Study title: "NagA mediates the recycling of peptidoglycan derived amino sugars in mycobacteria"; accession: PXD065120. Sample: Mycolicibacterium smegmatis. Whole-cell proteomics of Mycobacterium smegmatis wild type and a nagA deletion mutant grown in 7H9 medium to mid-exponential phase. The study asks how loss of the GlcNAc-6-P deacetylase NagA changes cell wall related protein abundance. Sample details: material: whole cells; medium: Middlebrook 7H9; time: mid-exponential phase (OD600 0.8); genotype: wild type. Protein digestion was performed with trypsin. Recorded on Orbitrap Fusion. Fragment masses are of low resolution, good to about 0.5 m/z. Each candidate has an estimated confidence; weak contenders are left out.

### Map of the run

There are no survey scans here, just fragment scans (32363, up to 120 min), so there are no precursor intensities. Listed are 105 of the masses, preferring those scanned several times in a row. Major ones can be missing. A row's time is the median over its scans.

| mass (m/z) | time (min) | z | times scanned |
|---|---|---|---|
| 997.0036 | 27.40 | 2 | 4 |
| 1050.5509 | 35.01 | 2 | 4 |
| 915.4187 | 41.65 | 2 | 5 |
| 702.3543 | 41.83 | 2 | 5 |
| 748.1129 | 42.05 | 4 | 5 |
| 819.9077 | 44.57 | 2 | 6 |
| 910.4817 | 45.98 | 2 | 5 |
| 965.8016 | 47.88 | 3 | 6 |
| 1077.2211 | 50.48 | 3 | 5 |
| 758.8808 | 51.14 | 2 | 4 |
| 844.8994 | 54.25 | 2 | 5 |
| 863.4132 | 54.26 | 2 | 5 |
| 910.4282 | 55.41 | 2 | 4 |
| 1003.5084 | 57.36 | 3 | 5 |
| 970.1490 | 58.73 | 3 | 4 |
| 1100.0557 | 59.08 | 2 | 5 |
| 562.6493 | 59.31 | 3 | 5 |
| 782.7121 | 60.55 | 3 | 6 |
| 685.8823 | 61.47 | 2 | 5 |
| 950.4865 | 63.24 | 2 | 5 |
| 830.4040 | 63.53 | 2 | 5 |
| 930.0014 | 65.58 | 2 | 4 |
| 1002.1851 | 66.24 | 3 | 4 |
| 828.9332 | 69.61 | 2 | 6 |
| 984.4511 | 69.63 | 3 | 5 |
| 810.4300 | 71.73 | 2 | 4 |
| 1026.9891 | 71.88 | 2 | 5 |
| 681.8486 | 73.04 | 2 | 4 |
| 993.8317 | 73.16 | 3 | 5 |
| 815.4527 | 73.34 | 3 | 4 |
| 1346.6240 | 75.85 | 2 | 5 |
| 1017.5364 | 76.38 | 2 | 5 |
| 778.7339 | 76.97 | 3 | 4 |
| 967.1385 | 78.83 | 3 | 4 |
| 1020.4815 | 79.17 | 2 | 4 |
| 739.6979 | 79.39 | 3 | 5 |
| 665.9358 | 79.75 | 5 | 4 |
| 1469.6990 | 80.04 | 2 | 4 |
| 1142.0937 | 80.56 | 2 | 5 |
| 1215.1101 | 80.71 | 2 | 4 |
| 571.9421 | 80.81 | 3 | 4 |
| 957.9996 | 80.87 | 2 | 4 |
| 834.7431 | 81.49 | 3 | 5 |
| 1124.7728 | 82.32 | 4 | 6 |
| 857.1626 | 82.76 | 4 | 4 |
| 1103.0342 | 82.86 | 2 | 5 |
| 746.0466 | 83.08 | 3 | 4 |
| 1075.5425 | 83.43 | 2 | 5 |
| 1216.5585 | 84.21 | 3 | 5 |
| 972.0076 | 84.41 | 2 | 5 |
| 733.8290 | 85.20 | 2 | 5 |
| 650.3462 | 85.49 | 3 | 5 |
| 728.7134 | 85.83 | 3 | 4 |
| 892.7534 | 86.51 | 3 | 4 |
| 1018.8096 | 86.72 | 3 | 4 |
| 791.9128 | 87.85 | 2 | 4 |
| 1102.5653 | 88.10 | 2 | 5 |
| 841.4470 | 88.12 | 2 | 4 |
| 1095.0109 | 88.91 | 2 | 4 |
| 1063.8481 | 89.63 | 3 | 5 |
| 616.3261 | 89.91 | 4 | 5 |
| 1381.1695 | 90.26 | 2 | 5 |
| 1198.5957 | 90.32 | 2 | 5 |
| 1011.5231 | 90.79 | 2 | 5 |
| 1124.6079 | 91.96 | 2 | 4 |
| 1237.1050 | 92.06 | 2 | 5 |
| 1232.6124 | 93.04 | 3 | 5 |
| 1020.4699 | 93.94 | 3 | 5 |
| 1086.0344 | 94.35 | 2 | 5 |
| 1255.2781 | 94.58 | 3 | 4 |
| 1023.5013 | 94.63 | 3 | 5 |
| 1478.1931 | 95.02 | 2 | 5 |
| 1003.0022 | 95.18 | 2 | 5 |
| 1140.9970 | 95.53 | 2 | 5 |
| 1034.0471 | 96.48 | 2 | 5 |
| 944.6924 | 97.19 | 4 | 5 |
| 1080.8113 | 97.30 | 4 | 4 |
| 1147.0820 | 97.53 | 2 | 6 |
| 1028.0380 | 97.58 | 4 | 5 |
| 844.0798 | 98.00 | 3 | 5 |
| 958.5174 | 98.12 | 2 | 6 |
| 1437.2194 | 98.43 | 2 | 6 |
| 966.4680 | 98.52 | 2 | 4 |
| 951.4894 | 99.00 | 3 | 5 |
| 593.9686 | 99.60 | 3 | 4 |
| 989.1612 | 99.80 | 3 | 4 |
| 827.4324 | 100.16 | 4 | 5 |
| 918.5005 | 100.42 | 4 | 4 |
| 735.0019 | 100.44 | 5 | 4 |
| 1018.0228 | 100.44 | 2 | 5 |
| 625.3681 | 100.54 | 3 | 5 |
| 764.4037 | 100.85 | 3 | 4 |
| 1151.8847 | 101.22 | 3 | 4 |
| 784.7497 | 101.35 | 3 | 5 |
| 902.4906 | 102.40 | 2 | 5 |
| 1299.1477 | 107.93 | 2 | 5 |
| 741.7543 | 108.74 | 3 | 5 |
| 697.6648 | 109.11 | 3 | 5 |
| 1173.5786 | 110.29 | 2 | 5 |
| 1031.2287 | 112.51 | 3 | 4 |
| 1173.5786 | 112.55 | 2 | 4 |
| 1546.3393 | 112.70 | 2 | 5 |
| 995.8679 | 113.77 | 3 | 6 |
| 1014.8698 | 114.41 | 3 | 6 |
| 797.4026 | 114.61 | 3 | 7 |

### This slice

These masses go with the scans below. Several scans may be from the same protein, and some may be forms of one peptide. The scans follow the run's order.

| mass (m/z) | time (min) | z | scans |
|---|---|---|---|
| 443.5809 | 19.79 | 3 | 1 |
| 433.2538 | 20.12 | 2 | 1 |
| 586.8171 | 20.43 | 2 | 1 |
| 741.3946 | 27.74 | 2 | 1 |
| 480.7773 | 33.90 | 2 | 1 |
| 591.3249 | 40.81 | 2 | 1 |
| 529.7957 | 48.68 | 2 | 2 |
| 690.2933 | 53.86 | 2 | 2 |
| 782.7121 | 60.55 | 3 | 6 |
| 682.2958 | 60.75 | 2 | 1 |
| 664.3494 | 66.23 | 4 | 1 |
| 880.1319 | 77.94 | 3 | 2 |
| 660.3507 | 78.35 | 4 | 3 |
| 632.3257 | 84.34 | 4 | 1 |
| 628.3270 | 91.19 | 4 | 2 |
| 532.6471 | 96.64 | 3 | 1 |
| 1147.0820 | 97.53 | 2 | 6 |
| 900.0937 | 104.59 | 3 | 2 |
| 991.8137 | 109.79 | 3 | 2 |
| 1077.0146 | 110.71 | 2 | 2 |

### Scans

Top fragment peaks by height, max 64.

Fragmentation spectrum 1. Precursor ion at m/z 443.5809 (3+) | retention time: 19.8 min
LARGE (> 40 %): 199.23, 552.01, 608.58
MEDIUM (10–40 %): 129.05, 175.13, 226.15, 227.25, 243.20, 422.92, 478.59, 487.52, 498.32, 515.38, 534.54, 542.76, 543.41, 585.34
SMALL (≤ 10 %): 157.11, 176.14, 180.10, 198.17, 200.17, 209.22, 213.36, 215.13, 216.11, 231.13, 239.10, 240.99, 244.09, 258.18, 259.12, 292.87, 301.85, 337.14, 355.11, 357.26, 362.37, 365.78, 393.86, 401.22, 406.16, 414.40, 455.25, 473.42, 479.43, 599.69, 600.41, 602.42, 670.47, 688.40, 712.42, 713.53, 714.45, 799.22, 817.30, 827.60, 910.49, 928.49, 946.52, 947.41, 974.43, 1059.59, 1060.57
Sequences that fit:
1) LLEENKSPSRR [0.99]
Assigned peaks: 175.13 y1+, 199.23 a2+, 243.20 b4++, 258.18 y4++, 292.87 y5-H2O++, 301.85 y5++, 365.78 y6++, 401.22 y3-NH3+, 422.92 y7++, 478.59 y8-H2O++, 487.52 y8++, 498.32 y4-NH3+, 515.38 y4+, 542.76 y9-H2O++, 552.01 y9++, 585.34 y5-NH3+, 602.42 y5+, 608.58 y10++

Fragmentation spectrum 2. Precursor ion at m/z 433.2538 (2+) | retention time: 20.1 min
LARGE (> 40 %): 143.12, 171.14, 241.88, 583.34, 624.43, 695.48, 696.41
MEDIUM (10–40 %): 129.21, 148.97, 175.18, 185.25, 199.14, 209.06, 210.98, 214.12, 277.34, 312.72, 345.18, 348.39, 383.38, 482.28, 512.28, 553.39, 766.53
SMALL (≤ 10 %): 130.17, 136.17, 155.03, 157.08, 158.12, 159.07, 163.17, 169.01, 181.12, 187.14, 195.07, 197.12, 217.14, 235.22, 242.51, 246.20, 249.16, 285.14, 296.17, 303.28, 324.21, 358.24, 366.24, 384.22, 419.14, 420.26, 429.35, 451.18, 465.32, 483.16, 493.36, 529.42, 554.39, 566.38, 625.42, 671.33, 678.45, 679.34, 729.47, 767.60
Sequences that fit:
1) VAAAAHGLR [0.99]
Assigned peaks: 143.12 a2+, 171.14 b2+, 175.18 y1+, 214.12 a3+, 241.88 y4++, 277.34 y5++, 312.72 y6++, 345.18 y3+, 348.39 y7++, 366.24 b5-H2O+, 465.32 y4-NH3+, 482.28 y4+, 483.16 y4+ M+1, 493.36 a6+, 553.39 y5+, 554.39 y5+ M+1, 624.43 y6+, 625.42 y6+ M+1, 678.45 y7-NH3+, 695.48 y7+, 766.53 y8+, 767.60 y8+ M+1

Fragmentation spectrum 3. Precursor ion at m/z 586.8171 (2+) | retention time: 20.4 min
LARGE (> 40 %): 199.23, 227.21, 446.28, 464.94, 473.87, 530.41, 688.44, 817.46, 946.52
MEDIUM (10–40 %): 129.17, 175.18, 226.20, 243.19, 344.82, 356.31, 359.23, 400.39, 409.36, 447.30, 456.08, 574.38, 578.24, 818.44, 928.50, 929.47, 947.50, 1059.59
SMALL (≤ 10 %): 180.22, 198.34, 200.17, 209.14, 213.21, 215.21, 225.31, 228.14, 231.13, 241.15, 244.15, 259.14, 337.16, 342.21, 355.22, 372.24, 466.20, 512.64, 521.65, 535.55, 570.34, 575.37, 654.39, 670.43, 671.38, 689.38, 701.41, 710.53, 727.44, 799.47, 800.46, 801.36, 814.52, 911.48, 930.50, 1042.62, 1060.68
Compared with scan 1, this peptide measures about 156.10 Da lighter. Shared peaks include scan 1's y1+. Shifted by that mass, divided by the ion's charge: scan 1's y4+ to 359.23 (y3+ here), y5+ to 446.28 (y4+ here), y7++ to 344.82 (y6++ here), y8++ to 409.36 (y7++ here), y9++ to 473.87 (y8++ here).
Sequences that fit:
1) LLEENKSPSR [0.99]
Assigned peaks: 175.18 y1+, 199.23 a2+, 227.21 b2+, 342.21 y3-NH3+, 344.82 y6++, 356.31 b3+, 359.23 y3+, 400.39 y7-H2O++, 409.36 y7++, 446.28 y4+, 447.30 y4+ M+1, 464.94 y8-H2O++, 473.87 y8++, 530.41 y9++, 574.38 y5+, 575.37 y5+ M+1, 670.43 y6-H2O+, 671.38 y6-NH3+, 688.44 y6+, 689.38 y6+ M+1, 727.44 b6+, 799.47 y7-H2O+, 800.46 y7-NH3+, 801.36 y7-NH3+ M+1, 814.52 b7+, 817.46 y7+, 818.44 y7+ M+1, 911.48 b8+, 928.50 y8-H2O+, 929.47 y8-NH3+, 930.50 y8-NH3+ M+1, 946.52 y8+, 947.50 y8+ M+1, 1042.62 y9-NH3+, 1059.59 y9+, 1060.68 y9+ M+1

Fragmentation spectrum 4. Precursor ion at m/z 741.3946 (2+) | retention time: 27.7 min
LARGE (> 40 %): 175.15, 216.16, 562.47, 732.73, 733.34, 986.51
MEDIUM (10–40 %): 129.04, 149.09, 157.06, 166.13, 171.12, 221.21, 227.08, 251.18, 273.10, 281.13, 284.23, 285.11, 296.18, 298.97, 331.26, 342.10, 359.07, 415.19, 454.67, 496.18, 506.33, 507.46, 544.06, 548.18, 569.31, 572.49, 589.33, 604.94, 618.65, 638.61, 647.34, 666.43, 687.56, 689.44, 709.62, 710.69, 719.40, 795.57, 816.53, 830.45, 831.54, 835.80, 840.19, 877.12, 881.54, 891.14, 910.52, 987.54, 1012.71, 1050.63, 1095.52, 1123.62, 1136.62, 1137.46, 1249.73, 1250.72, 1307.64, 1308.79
Sequences that fit:
1) SQISRDEVAHLAR [0.99]
Assigned peaks: 157.06 y1-H2O+, 175.15 y1+, 216.16 b2+, 359.07 y3+, 496.18 y4+, 562.47 b10++, 572.49 b5+, 666.43 y6+, 687.56 b6+, 732.73 parent-H2O++, 733.34 parent-NH3++, 795.57 y7+, 816.53 b7+, 910.52 y8+, 986.51 b9+, 987.54 b9+ M+1, 1123.62 b10+, 1136.62 y10-NH3+, 1137.46 y10-NH3+ M+1, 1249.73 y11-NH3+, 1307.64 b12+, 1308.79 b12+ M+1

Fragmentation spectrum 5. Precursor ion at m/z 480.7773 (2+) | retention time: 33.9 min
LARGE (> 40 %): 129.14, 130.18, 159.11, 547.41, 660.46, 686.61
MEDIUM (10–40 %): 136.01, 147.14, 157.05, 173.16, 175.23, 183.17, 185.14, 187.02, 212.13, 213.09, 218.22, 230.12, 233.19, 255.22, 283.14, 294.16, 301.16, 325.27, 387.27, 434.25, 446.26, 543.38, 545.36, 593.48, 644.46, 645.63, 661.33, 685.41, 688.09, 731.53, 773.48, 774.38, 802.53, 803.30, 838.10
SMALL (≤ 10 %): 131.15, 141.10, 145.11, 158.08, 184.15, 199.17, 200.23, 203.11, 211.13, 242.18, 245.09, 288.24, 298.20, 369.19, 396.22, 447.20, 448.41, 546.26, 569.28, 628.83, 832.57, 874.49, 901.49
Sequences that fit:
1) GATALLATSR [0.99]
Assigned peaks: 129.14 b2+, 175.23 y1+, 212.13 b3-H2O+, 230.12 b3+, 283.14 b4-H2O+, 301.16 b4+, 396.22 b5-H2O+, 434.25 y4+, 547.41 y5+, 660.46 y6+, 661.33 y6+ M+1, 731.53 y7+, 832.57 y8+

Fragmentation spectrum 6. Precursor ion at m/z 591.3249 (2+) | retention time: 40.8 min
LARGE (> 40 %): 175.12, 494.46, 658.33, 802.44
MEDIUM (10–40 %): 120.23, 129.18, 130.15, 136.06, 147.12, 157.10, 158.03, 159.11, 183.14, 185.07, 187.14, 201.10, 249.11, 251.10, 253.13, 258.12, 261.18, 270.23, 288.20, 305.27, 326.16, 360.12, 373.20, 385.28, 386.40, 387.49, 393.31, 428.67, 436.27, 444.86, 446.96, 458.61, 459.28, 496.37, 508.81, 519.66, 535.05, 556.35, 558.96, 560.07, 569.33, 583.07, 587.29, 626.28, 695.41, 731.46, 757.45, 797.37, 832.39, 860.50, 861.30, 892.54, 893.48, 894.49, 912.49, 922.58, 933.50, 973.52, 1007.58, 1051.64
Sequences that fit:
1) LRDLQYAFR [0.99]
Assigned peaks: 120.23 Imm-F, 136.06 Imm-Y, 157.10 y1-H2O+, 175.12 y1+, 253.13 b2-NH3+, 270.23 b2+, 385.28 b3+, 393.31 y3+, 556.35 y4+, 626.28 b5+, 797.37 y6+, 860.50 b7+, 894.49 y7-H2O+, 912.49 y7+, 1007.58 b8+

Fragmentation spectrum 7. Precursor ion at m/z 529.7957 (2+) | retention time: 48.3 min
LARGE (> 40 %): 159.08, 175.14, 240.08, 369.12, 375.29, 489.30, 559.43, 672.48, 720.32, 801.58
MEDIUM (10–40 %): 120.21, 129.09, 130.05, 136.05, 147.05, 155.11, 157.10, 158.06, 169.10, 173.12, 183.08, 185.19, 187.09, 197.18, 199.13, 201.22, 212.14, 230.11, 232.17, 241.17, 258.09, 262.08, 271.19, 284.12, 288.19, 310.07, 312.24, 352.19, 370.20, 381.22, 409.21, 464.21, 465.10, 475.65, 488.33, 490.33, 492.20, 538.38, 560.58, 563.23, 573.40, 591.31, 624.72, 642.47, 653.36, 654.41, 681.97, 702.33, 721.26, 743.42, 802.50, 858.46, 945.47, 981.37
Sequences that fit:
1) EQEIAILSR [0.99]
Assigned peaks: 157.10 y1-H2O+, 175.14 y1+, 230.11 a2+, 240.08 b2-H2O+, 258.09 b2+, 262.08 y2+, 369.12 b3-H2O+, 375.29 y3+, 488.33 y4+, 559.43 y5+, 560.58 y5+ M+1, 672.48 y6+, 801.58 y7+, 802.50 y7+ M+1

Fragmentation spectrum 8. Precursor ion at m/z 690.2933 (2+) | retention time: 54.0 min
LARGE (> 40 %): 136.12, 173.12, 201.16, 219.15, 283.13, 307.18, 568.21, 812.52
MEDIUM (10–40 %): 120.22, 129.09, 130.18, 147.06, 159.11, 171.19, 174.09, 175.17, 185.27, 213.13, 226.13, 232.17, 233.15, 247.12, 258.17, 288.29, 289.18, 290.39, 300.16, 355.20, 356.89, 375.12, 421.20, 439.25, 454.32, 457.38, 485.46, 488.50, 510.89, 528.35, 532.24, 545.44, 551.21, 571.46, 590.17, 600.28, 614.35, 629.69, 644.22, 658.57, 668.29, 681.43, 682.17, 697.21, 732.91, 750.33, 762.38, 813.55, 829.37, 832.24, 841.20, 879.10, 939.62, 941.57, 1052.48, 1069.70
Sequences that fit:
1) M(ox)YQEMINFC(cam)K [0.99]
Assigned peaks: 129.09 y1-H2O+, 136.12 Imm-Y, 147.06 y1+, 283.13 a2+, 307.18 y2+, 421.20 b3-H2O+, 439.25 b3+, 454.32 y3+, 551.21 b4-NH3+ or y4-NH3+, 568.21 b4+ or y4+, 812.52 y6+, 813.55 y6+ M+1, 941.57 y7+, 1069.70 y8+

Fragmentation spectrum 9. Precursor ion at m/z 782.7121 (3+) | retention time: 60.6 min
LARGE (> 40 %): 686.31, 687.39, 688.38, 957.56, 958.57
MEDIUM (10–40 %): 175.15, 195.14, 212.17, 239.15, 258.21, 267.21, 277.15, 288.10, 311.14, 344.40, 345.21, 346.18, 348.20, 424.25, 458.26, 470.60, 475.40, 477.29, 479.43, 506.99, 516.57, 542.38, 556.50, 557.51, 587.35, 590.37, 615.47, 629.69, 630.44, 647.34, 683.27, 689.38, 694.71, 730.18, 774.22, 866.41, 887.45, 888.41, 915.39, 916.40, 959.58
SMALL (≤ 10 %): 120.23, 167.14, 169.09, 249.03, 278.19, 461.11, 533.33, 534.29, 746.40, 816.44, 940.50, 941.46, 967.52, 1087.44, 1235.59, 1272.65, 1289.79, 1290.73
Sequences that fit:
1) THGQFDPTTM(ox)GTVPNVGLMAQK [0.99]
Assigned peaks: 239.15 b2+, 258.21 y2-NH3+, 346.18 y3+, 424.25 b4+, 477.29 y4+, 479.43 y9++, 590.37 y5+, 647.34 y6+, 686.31 b6+, 746.40 y7+, 866.41 b8-H2O+, 940.50 y9-NH3+, 957.56 y9+, 958.57 y9+ M+1, 967.52 b9-H2O+

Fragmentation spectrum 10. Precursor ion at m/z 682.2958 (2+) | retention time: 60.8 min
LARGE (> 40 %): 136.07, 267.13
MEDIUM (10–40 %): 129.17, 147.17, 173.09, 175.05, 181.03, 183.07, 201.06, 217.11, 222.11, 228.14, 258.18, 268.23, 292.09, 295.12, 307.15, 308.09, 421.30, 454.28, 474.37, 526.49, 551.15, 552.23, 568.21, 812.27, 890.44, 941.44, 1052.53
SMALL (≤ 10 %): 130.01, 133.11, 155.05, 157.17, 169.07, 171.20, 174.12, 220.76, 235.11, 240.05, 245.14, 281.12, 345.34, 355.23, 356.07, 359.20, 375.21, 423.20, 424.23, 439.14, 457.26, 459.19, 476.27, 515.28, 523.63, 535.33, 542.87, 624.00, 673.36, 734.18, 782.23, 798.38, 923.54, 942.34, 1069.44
Against scan 8, the neutral mass is about 16.00 Da lighter. Recurring here: that scan's y1+, y2+, y3+, y6+, y7+ and y8+. Moved by the same mass: that scan's b3+ to 423.20.
Sequences that fit:
1) MYQEMINFC(cam)K [0.99]
Assigned peaks: 129.17 y1-H2O+, 136.07 Imm-Y, 147.17 y1+, 267.13 a2+, 295.12 b2+, 307.15 y2+, 423.20 b3+, 454.28 y3+, 535.33 y8++ or b4-NH3+, 552.23 b4+, 568.21 y4+, 673.36 parent-H2O++, 812.27 y6+, 923.54 y7-H2O+, 941.44 y7+, 942.34 y7+ M+1, 1069.44 y8+

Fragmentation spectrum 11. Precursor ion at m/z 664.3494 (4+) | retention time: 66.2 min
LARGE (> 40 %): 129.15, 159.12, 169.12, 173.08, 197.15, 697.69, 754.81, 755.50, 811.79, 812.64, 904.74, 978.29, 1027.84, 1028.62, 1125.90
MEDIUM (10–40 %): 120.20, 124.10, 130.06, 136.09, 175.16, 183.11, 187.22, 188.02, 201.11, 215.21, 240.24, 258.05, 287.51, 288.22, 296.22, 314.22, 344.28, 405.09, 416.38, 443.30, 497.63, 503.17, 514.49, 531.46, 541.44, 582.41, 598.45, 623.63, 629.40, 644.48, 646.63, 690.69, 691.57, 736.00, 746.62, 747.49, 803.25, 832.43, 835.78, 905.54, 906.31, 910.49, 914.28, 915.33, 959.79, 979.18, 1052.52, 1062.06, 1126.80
Sequences that fit:
1) LSGM(ox)PVVFWLDTERPHEVELRK [0.99]
Assigned peaks: 120.20 Imm-F, 129.15 y1-H2O+, 159.12 Imm-W, 173.08 a2+, 183.11 b2-H2O+, 201.11 b2+, 258.05 b3+, 405.09 b4+, 416.38 y3+, 541.44 y13+++, 582.41 y9++, 644.48 y5+, 697.69 y11++, 746.62 b13++ or y12-NH3++, 754.81 y12++, 811.79 y13++, 904.74 y14++, 910.49 y7+, 978.29 y15++, 1027.84 y16++, 1125.90 y18++

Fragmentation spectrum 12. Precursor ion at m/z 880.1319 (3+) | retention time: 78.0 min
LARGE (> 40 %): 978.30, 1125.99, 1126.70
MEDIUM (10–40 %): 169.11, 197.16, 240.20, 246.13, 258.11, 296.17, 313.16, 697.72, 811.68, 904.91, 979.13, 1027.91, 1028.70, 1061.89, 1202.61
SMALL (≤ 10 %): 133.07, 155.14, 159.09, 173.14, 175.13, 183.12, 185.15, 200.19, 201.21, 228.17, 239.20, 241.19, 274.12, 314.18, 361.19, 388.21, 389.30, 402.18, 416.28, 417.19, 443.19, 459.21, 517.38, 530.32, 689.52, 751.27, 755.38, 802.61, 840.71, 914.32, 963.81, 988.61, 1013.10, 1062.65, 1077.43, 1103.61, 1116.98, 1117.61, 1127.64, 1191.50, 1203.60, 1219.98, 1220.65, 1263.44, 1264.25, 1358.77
Against scan 11, this peptide measures about 15.99 Da lighter. The peaks in common include that scan's b3+, y3+, y11++, y13++, y14++, y15++, y16++ and y18++. Moved by the same mass: scan 11's b4+ to 389.30.
Sequences that fit:
1) LSGMPVVFWLDTERPHEVELRK [0.99]
Assigned peaks: 159.09 Imm-W, 173.14 a2+, 183.12 b2-H2O+, 201.21 b2+, 240.20 b3-H2O+, 258.11 b3+, 361.19 a4+, 389.30 b4+, 416.28 y3+, 697.72 y11++, 811.68 y13++, 904.91 y14++, 978.30 y15++, 1027.91 y16++, 1077.43 y17++, 1125.99 y18++, 1219.98 y20++, 1263.44 y21++

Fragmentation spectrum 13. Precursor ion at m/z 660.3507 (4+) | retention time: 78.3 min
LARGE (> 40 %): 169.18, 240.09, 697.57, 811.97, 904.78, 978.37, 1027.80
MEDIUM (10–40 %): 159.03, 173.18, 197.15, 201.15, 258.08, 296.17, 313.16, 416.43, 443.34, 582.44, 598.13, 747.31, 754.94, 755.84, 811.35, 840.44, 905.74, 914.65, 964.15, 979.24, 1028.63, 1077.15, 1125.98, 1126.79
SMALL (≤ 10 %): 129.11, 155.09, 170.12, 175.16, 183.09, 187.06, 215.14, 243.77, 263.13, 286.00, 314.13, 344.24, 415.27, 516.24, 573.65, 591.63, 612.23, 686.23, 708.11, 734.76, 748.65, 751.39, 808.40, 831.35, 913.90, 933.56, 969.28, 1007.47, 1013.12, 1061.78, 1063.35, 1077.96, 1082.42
The same neutral mass as scan 12, in a different charge state and at about the same time. The peaks in common include that scan's y3+, y11++, y13++, y14++, y15++, y16++, y17++ and y18++.
Sequences that fit:
1) LSGMPVVFWLDTERPHEVELRK [0.99]
Assigned peaks: 129.11 y1-H2O+, 159.03 Imm-W, 173.18 a2+, 183.09 b2-H2O+, 201.15 b2+, 240.09 b3-H2O+, 258.08 b3+, 416.43 y3+, 582.44 y9++, 697.57 y11++, 754.94 y12++, 811.35 y13++, 831.35 b8+, 904.78 y14++, 933.56 b16++, 978.37 y15++, 1007.47 y8+, 1027.80 y16++, 1077.15 y17++, 1125.98 y18++

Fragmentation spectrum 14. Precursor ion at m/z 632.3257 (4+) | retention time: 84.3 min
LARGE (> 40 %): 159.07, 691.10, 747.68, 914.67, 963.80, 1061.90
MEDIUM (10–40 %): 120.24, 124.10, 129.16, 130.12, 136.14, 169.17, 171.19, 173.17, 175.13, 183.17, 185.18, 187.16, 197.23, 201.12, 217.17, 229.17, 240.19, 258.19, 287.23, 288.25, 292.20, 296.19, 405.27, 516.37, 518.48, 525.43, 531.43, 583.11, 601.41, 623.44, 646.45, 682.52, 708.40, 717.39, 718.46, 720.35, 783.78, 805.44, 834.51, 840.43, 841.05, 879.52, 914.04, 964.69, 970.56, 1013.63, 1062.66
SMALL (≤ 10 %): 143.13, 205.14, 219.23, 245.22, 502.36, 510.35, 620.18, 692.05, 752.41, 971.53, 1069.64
Relative to scan 11, this peptide measures about 128.09 Da lighter. The peaks in common include scan 11's b2+, b3+ and b4+. Moved by the same mass, divided by the ion's charge: that scan's y3+ to 288.25 (y2+ here), y5+ to 516.37 (y4+ here), y9++ to 518.48 (y8++ here), y12++ to 691.10 (y11++ here), y13++ to 747.68 (y12++ here).
Sequences that fit:
1) LSGM(ox)PVVFWLDTERPHEVELR [0.99]
Assigned peaks: 120.24 Imm-F, 159.07 Imm-W, 173.17 a2+, 175.13 y1+, 183.17 b2-H2O+, 201.12 b2+, 240.19 b3-H2O+, 258.19 b3+, 288.25 y2+, 405.27 b4+, 502.36 b5+, 516.37 y4+, 518.48 y8++, 601.41 b6+, 691.10 y11++, 747.68 y12++, 840.43 y13++, 879.52 y7+, 914.04 y14++, 963.80 y15++, 1061.90 y17++

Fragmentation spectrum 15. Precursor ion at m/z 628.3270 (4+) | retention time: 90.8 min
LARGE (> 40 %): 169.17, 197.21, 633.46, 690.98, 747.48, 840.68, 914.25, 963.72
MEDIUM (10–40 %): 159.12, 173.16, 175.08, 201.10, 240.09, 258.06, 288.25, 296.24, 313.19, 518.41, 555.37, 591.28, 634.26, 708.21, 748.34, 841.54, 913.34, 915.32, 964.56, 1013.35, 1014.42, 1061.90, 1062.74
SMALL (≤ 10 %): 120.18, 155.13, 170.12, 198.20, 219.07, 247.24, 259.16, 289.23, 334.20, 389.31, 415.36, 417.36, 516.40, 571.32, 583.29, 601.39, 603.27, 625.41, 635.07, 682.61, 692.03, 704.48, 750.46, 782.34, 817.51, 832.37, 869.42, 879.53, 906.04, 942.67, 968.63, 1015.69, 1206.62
Against scan 14, the neutral mass is about 15.99 Da lighter. The peaks in common include scan 14's y7+, y8++, y11++, y12++, y13++, y14++, y15++ and y17++. Shifted by that mass: scan 14's b4+ to 389.31.
Sequences that fit:
1) LSGMPVVFWLDTERPHEVELR [0.99]
Assigned peaks: 120.18 Imm-F, 159.12 Imm-W, 173.16 a2+, 175.08 y1+, 201.10 b2+, 240.09 b3-H2O+, 258.06 b3+, 288.25 y2+, 389.31 b4+, 417.36 y3+, 516.40 y4+, 518.41 y8++, 633.46 y10++, 690.98 y11++, 708.21 y17+++, 747.48 y12++, 782.34 y6+, 840.68 y13++, 879.53 y7+, 914.25 y14++, 963.72 y15++, 1013.35 y16++, 1061.90 y17++

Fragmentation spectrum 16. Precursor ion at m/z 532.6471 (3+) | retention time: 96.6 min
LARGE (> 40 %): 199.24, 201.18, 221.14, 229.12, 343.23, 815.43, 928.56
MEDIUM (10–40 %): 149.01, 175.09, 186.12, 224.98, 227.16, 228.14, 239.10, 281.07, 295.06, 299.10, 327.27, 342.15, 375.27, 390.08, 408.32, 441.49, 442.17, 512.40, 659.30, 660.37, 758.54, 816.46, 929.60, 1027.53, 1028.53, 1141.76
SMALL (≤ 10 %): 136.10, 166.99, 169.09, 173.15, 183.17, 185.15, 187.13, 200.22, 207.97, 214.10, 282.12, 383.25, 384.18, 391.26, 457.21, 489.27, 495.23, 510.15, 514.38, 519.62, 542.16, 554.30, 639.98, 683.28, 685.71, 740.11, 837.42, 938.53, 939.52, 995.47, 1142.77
Sequences that fit:
1) LLDINVLGVFHTVR [0.99]
Assigned peaks: 175.09 y1+, 199.24 a2+, 227.16 b2+, 342.15 b3+, 343.23 y9+++, 375.27 y3+, 408.32 y7++, 512.40 y4+, 514.38 y9++, 659.30 y5+, 660.37 y5+ M+1, 758.54 y6+, 815.43 y7+, 816.46 y7+ M+1, 928.56 y8+, 929.60 y8+ M+1, 1027.53 y9+, 1028.53 y9+ M+1, 1141.76 y10+, 1142.77 y10+ M+1

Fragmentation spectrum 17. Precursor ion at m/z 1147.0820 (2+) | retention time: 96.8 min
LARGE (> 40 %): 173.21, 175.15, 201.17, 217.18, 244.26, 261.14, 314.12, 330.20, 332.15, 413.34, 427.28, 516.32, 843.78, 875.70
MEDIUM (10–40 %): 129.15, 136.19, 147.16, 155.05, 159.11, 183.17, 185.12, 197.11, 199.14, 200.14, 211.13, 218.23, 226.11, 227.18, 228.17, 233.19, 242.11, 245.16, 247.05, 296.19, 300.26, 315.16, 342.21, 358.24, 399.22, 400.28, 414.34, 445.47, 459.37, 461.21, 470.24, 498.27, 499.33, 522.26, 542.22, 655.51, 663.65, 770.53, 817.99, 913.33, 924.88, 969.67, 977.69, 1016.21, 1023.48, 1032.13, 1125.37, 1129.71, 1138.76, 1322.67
Sequences that fit:
1) MLSIVPLM(ox)AGGGLYETGAGGSAPK [0.90]
Assigned peaks: 129.15 y1-H2O+, 136.19 Imm-Y, 147.16 y1+, 217.18 a2+, 226.11 y2-H2O+, 244.26 y2+, 314.12 b3-H2O+, 332.15 b3+, 427.28 b4-H2O+, 445.47 b4+, 459.37 y5+, 498.27 y6-H2O+, 516.32 y6+, 770.53 y17++, 875.70 y19++, 1016.21 y22-H2O++

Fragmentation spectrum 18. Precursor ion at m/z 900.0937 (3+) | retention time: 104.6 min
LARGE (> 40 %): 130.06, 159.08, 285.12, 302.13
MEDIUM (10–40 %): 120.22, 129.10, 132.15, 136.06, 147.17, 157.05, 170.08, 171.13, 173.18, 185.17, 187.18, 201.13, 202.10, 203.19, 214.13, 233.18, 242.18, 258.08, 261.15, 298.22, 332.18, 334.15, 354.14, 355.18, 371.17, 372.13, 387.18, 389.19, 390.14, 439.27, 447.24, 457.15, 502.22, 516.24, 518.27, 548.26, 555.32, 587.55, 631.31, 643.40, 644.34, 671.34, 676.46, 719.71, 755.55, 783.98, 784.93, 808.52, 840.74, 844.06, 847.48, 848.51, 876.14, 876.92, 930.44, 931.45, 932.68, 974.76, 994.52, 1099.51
Sequences that fit:
1) WDSLGEFLALGASLEDM(ox)GNKTGNEK [0.99]
Assigned peaks: 120.22 Imm-F, 129.10 y1-H2O+, 130.06 y1-NH3+, 147.17 y1+, 159.08 Imm-W, 302.13 b2+, 371.17 b3-H2O+, 389.19 b3+, 447.24 y4+, 502.22 b4+, 548.26 y5+, 631.31 b12++, 676.46 y6+ or y12++, 755.55 y14++, 783.98 y15++, 840.74 y16++, 844.06 b16-H2O++, 847.48 y8+, 876.14 y17++, 930.44 b8-H2O+, 932.68 y18++, 994.52 y9+, 1099.51 y21++

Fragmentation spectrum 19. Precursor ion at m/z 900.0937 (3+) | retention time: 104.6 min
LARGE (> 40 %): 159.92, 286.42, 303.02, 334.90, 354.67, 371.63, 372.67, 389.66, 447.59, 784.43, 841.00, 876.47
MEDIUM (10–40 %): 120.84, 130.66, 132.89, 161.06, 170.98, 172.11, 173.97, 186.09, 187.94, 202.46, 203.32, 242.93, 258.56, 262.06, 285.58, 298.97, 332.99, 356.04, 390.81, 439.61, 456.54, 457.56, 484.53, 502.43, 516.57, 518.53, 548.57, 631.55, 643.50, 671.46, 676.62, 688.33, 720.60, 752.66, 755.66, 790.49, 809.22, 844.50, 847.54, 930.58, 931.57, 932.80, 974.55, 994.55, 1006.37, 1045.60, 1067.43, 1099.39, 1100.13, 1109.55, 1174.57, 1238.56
The same precursor as scan 18 and at about the same time. Recurring here: scan 18's b4+, y4+, y5+, y8+, y9+, y14++, y18++ and y21++.
Sequences that fit:
1) WDSLGEFLALGASLEDM(ox)GNKTGNEK [0.99]
Assigned peaks: 447.59 y4+, 484.53 b4-H2O+, 502.43 b4+, 548.57 y5+, 671.46 y19+++ or b6-NH3+, 676.62 y6+ or y12++, 688.33 b6+, 755.66 y14++, 790.49 y7+, 847.54 y8+, 930.58 b8-H2O+, 931.57 b8-H2O+ M+1, 932.80 y18++, 994.55 y9+, 1006.37 y19++, 1067.43 b20-H2O++, 1099.39 y21++, 1109.55 y10+, 1238.56 y11+

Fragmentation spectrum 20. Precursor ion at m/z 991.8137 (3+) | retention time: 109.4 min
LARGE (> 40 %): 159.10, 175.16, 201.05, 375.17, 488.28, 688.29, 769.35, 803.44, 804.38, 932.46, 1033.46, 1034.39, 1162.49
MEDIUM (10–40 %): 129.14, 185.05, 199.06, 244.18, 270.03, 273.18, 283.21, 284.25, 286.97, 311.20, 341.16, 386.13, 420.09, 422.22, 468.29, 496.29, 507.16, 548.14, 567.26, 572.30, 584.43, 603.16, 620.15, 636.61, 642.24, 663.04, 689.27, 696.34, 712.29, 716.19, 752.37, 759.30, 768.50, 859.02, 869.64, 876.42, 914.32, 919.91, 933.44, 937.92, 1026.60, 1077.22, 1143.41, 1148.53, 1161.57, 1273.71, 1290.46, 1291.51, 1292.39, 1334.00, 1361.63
Sequences that fit:
1) GSQFYLSLFWAQALAEQTEDAELAER [0.99]
Assigned peaks: 159.10 Imm-W, 175.16 y1+, 273.18 b3+, 375.17 y3+, 420.09 b4+, 488.28 y4+, 688.29 y6+, 689.27 y6+ M+1, 696.34 b6+, 803.44 y7+, 932.46 y8+, 933.44 y8+ M+1, 1033.46 y9+, 1077.22 b19-H2O++, 1143.41 b20++ or y10-H2O+, 1161.57 y10+, 1290.46 y11+, 1361.63 y12+

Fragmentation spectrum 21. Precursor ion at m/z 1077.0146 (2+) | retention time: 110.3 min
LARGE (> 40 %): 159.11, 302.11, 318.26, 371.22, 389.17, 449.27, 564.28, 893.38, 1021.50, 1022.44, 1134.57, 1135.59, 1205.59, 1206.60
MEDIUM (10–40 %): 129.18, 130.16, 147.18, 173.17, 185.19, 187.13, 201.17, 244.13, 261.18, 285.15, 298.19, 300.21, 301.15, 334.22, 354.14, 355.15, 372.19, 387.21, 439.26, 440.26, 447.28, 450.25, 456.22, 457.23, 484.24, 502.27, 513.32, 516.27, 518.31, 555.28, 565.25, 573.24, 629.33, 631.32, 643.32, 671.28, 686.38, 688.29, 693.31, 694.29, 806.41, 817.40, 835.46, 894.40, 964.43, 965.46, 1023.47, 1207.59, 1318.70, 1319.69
Relative to scan 18, this peptide measures about 545.24 Da lighter. Shared peaks include that scan's b2+, b3+, b4+ and y1+. Moved by the same mass: that scan's y9+ to 449.27 (y4+ here).
Sequences that fit:
1) WDSLGEFLALGASLEDMGNK [0.99]
Assigned peaks: 129.18 y1-H2O+, 147.18 y1+, 244.13 y2-NH3+, 261.18 y2+, 300.21 y3-H2O+, 302.11 b2+, 318.26 y3+, 371.22 b3-H2O+, 389.17 b3+, 449.27 y4+, 450.25 y4+ M+1, 484.24 b4-H2O+, 502.27 b4+, 564.28 y5+, 565.25 y5+ M+1, 671.28 b6-NH3+, 688.29 b6+, 693.31 y6+, 694.29 y6+ M+1, 806.41 y7+, 817.40 b7-H2O+, 835.46 b7+, 893.38 y8+, 894.40 y8+ M+1, 964.43 y9+, 965.46 y9+ M+1, 1021.50 y10+, 1022.44 y10+ M+1, 1134.57 y11+, 1135.59 y11+ M+1, 1205.59 y12+, 1206.60 y12+ M+1, 1318.70 y13+, 1319.69 y13+ M+1

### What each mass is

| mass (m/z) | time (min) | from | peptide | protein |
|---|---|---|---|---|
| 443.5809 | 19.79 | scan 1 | LLEENKSPSRR | Isocitrate dehydrogenase [NADP] (A0QSZ3) |
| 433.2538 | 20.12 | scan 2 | VAAAAHGLR | ThiF family protein (A0QUG4) |
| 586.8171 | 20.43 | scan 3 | LLEENKSPSR | Isocitrate dehydrogenase [NADP] (A0QSZ3) |
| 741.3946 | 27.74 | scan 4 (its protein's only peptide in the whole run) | SQISRDEVAHLAR | gatC (rests on one peptide) |
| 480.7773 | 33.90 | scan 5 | GATALLATSR | ATPase family protein associated with various cellular activities (AAA) (A0R5K0) |
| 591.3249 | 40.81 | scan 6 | LRDLQYAFR | ThiF family protein (A0QUG4) |
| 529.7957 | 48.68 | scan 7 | EQEIAILSR | ATPase family protein associated with various cellular activities (AAA) (A0R5K0) |
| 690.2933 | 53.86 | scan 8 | M(ox)YQEMINFC(cam)K | Isocitrate dehydrogenase [NADP] (A0QSZ3) |
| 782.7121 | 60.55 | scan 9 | THGQFDPTTM(ox)GTVPNVGLMAQK | Isocitrate dehydrogenase [NADP] (A0QSZ3) |
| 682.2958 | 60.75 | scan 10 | MYQEMINFC(cam)K | Isocitrate dehydrogenase [NADP] (A0QSZ3) |
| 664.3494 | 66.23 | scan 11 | LSGM(ox)PVVFWLDTERPHEVELRK | Isocitrate dehydrogenase [NADP] (A0QSZ3) |
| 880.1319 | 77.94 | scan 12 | LSGMPVVFWLDTERPHEVELRK | Isocitrate dehydrogenase [NADP] (A0QSZ3) |
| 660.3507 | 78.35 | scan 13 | LSGMPVVFWLDTERPHEVELRK | Isocitrate dehydrogenase [NADP] (A0QSZ3) |
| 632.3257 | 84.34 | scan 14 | LSGM(ox)PVVFWLDTERPHEVELR | Isocitrate dehydrogenase [NADP] (A0QSZ3) |
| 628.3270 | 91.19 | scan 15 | LSGMPVVFWLDTERPHEVELR | Isocitrate dehydrogenase [NADP] (A0QSZ3) |
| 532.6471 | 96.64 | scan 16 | LLDINVLGVFHTVR | Short-chain dehydrogenase/reductase SDR (I7FPA9) |
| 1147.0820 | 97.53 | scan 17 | MLSIVPLM(ox)AGGGLYETGAGGSAPK | Isocitrate dehydrogenase [NADP] (A0QSZ3) |
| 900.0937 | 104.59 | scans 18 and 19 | WDSLGEFLALGASLEDM(ox)GNKTGNEK | Isocitrate dehydrogenase [NADP] (A0QSZ3) |
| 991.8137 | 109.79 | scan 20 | GSQFYLSLFWAQALAEQTEDAELAER | Isocitrate dehydrogenase [NADP] (A0QSZ3) |
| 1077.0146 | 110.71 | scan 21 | WDSLGEFLALGASLEDMGNK | Isocitrate dehydrogenase [NADP] (A0QSZ3) |

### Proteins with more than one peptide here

- Scans 1, 3, 8, 9, 10, 11, 12, 13, 14, 15, 17, 18, 19, 20 and 21: 10 peptides of Isocitrate dehydrogenase [NADP] (MSMEG_1654, A0QSZ3). These scans cover residues 387-418, 482-503, 568-591, 604-628, 643-653 and 661-686 of its 743 residues.
- Scans 2 and 6: 2 peptides of ThiF family protein (MSMEG_2198, A0QUG4). These scans cover residues 440-448 and 677-685 of its 723 residues.
- Scans 5 and 7: 2 peptides of ATPase family protein associated with various cellular activities (AAA) (MSMEG_6219, A0R5K0). These scans cover residues 187-195 and 258-267 of its 323 residues.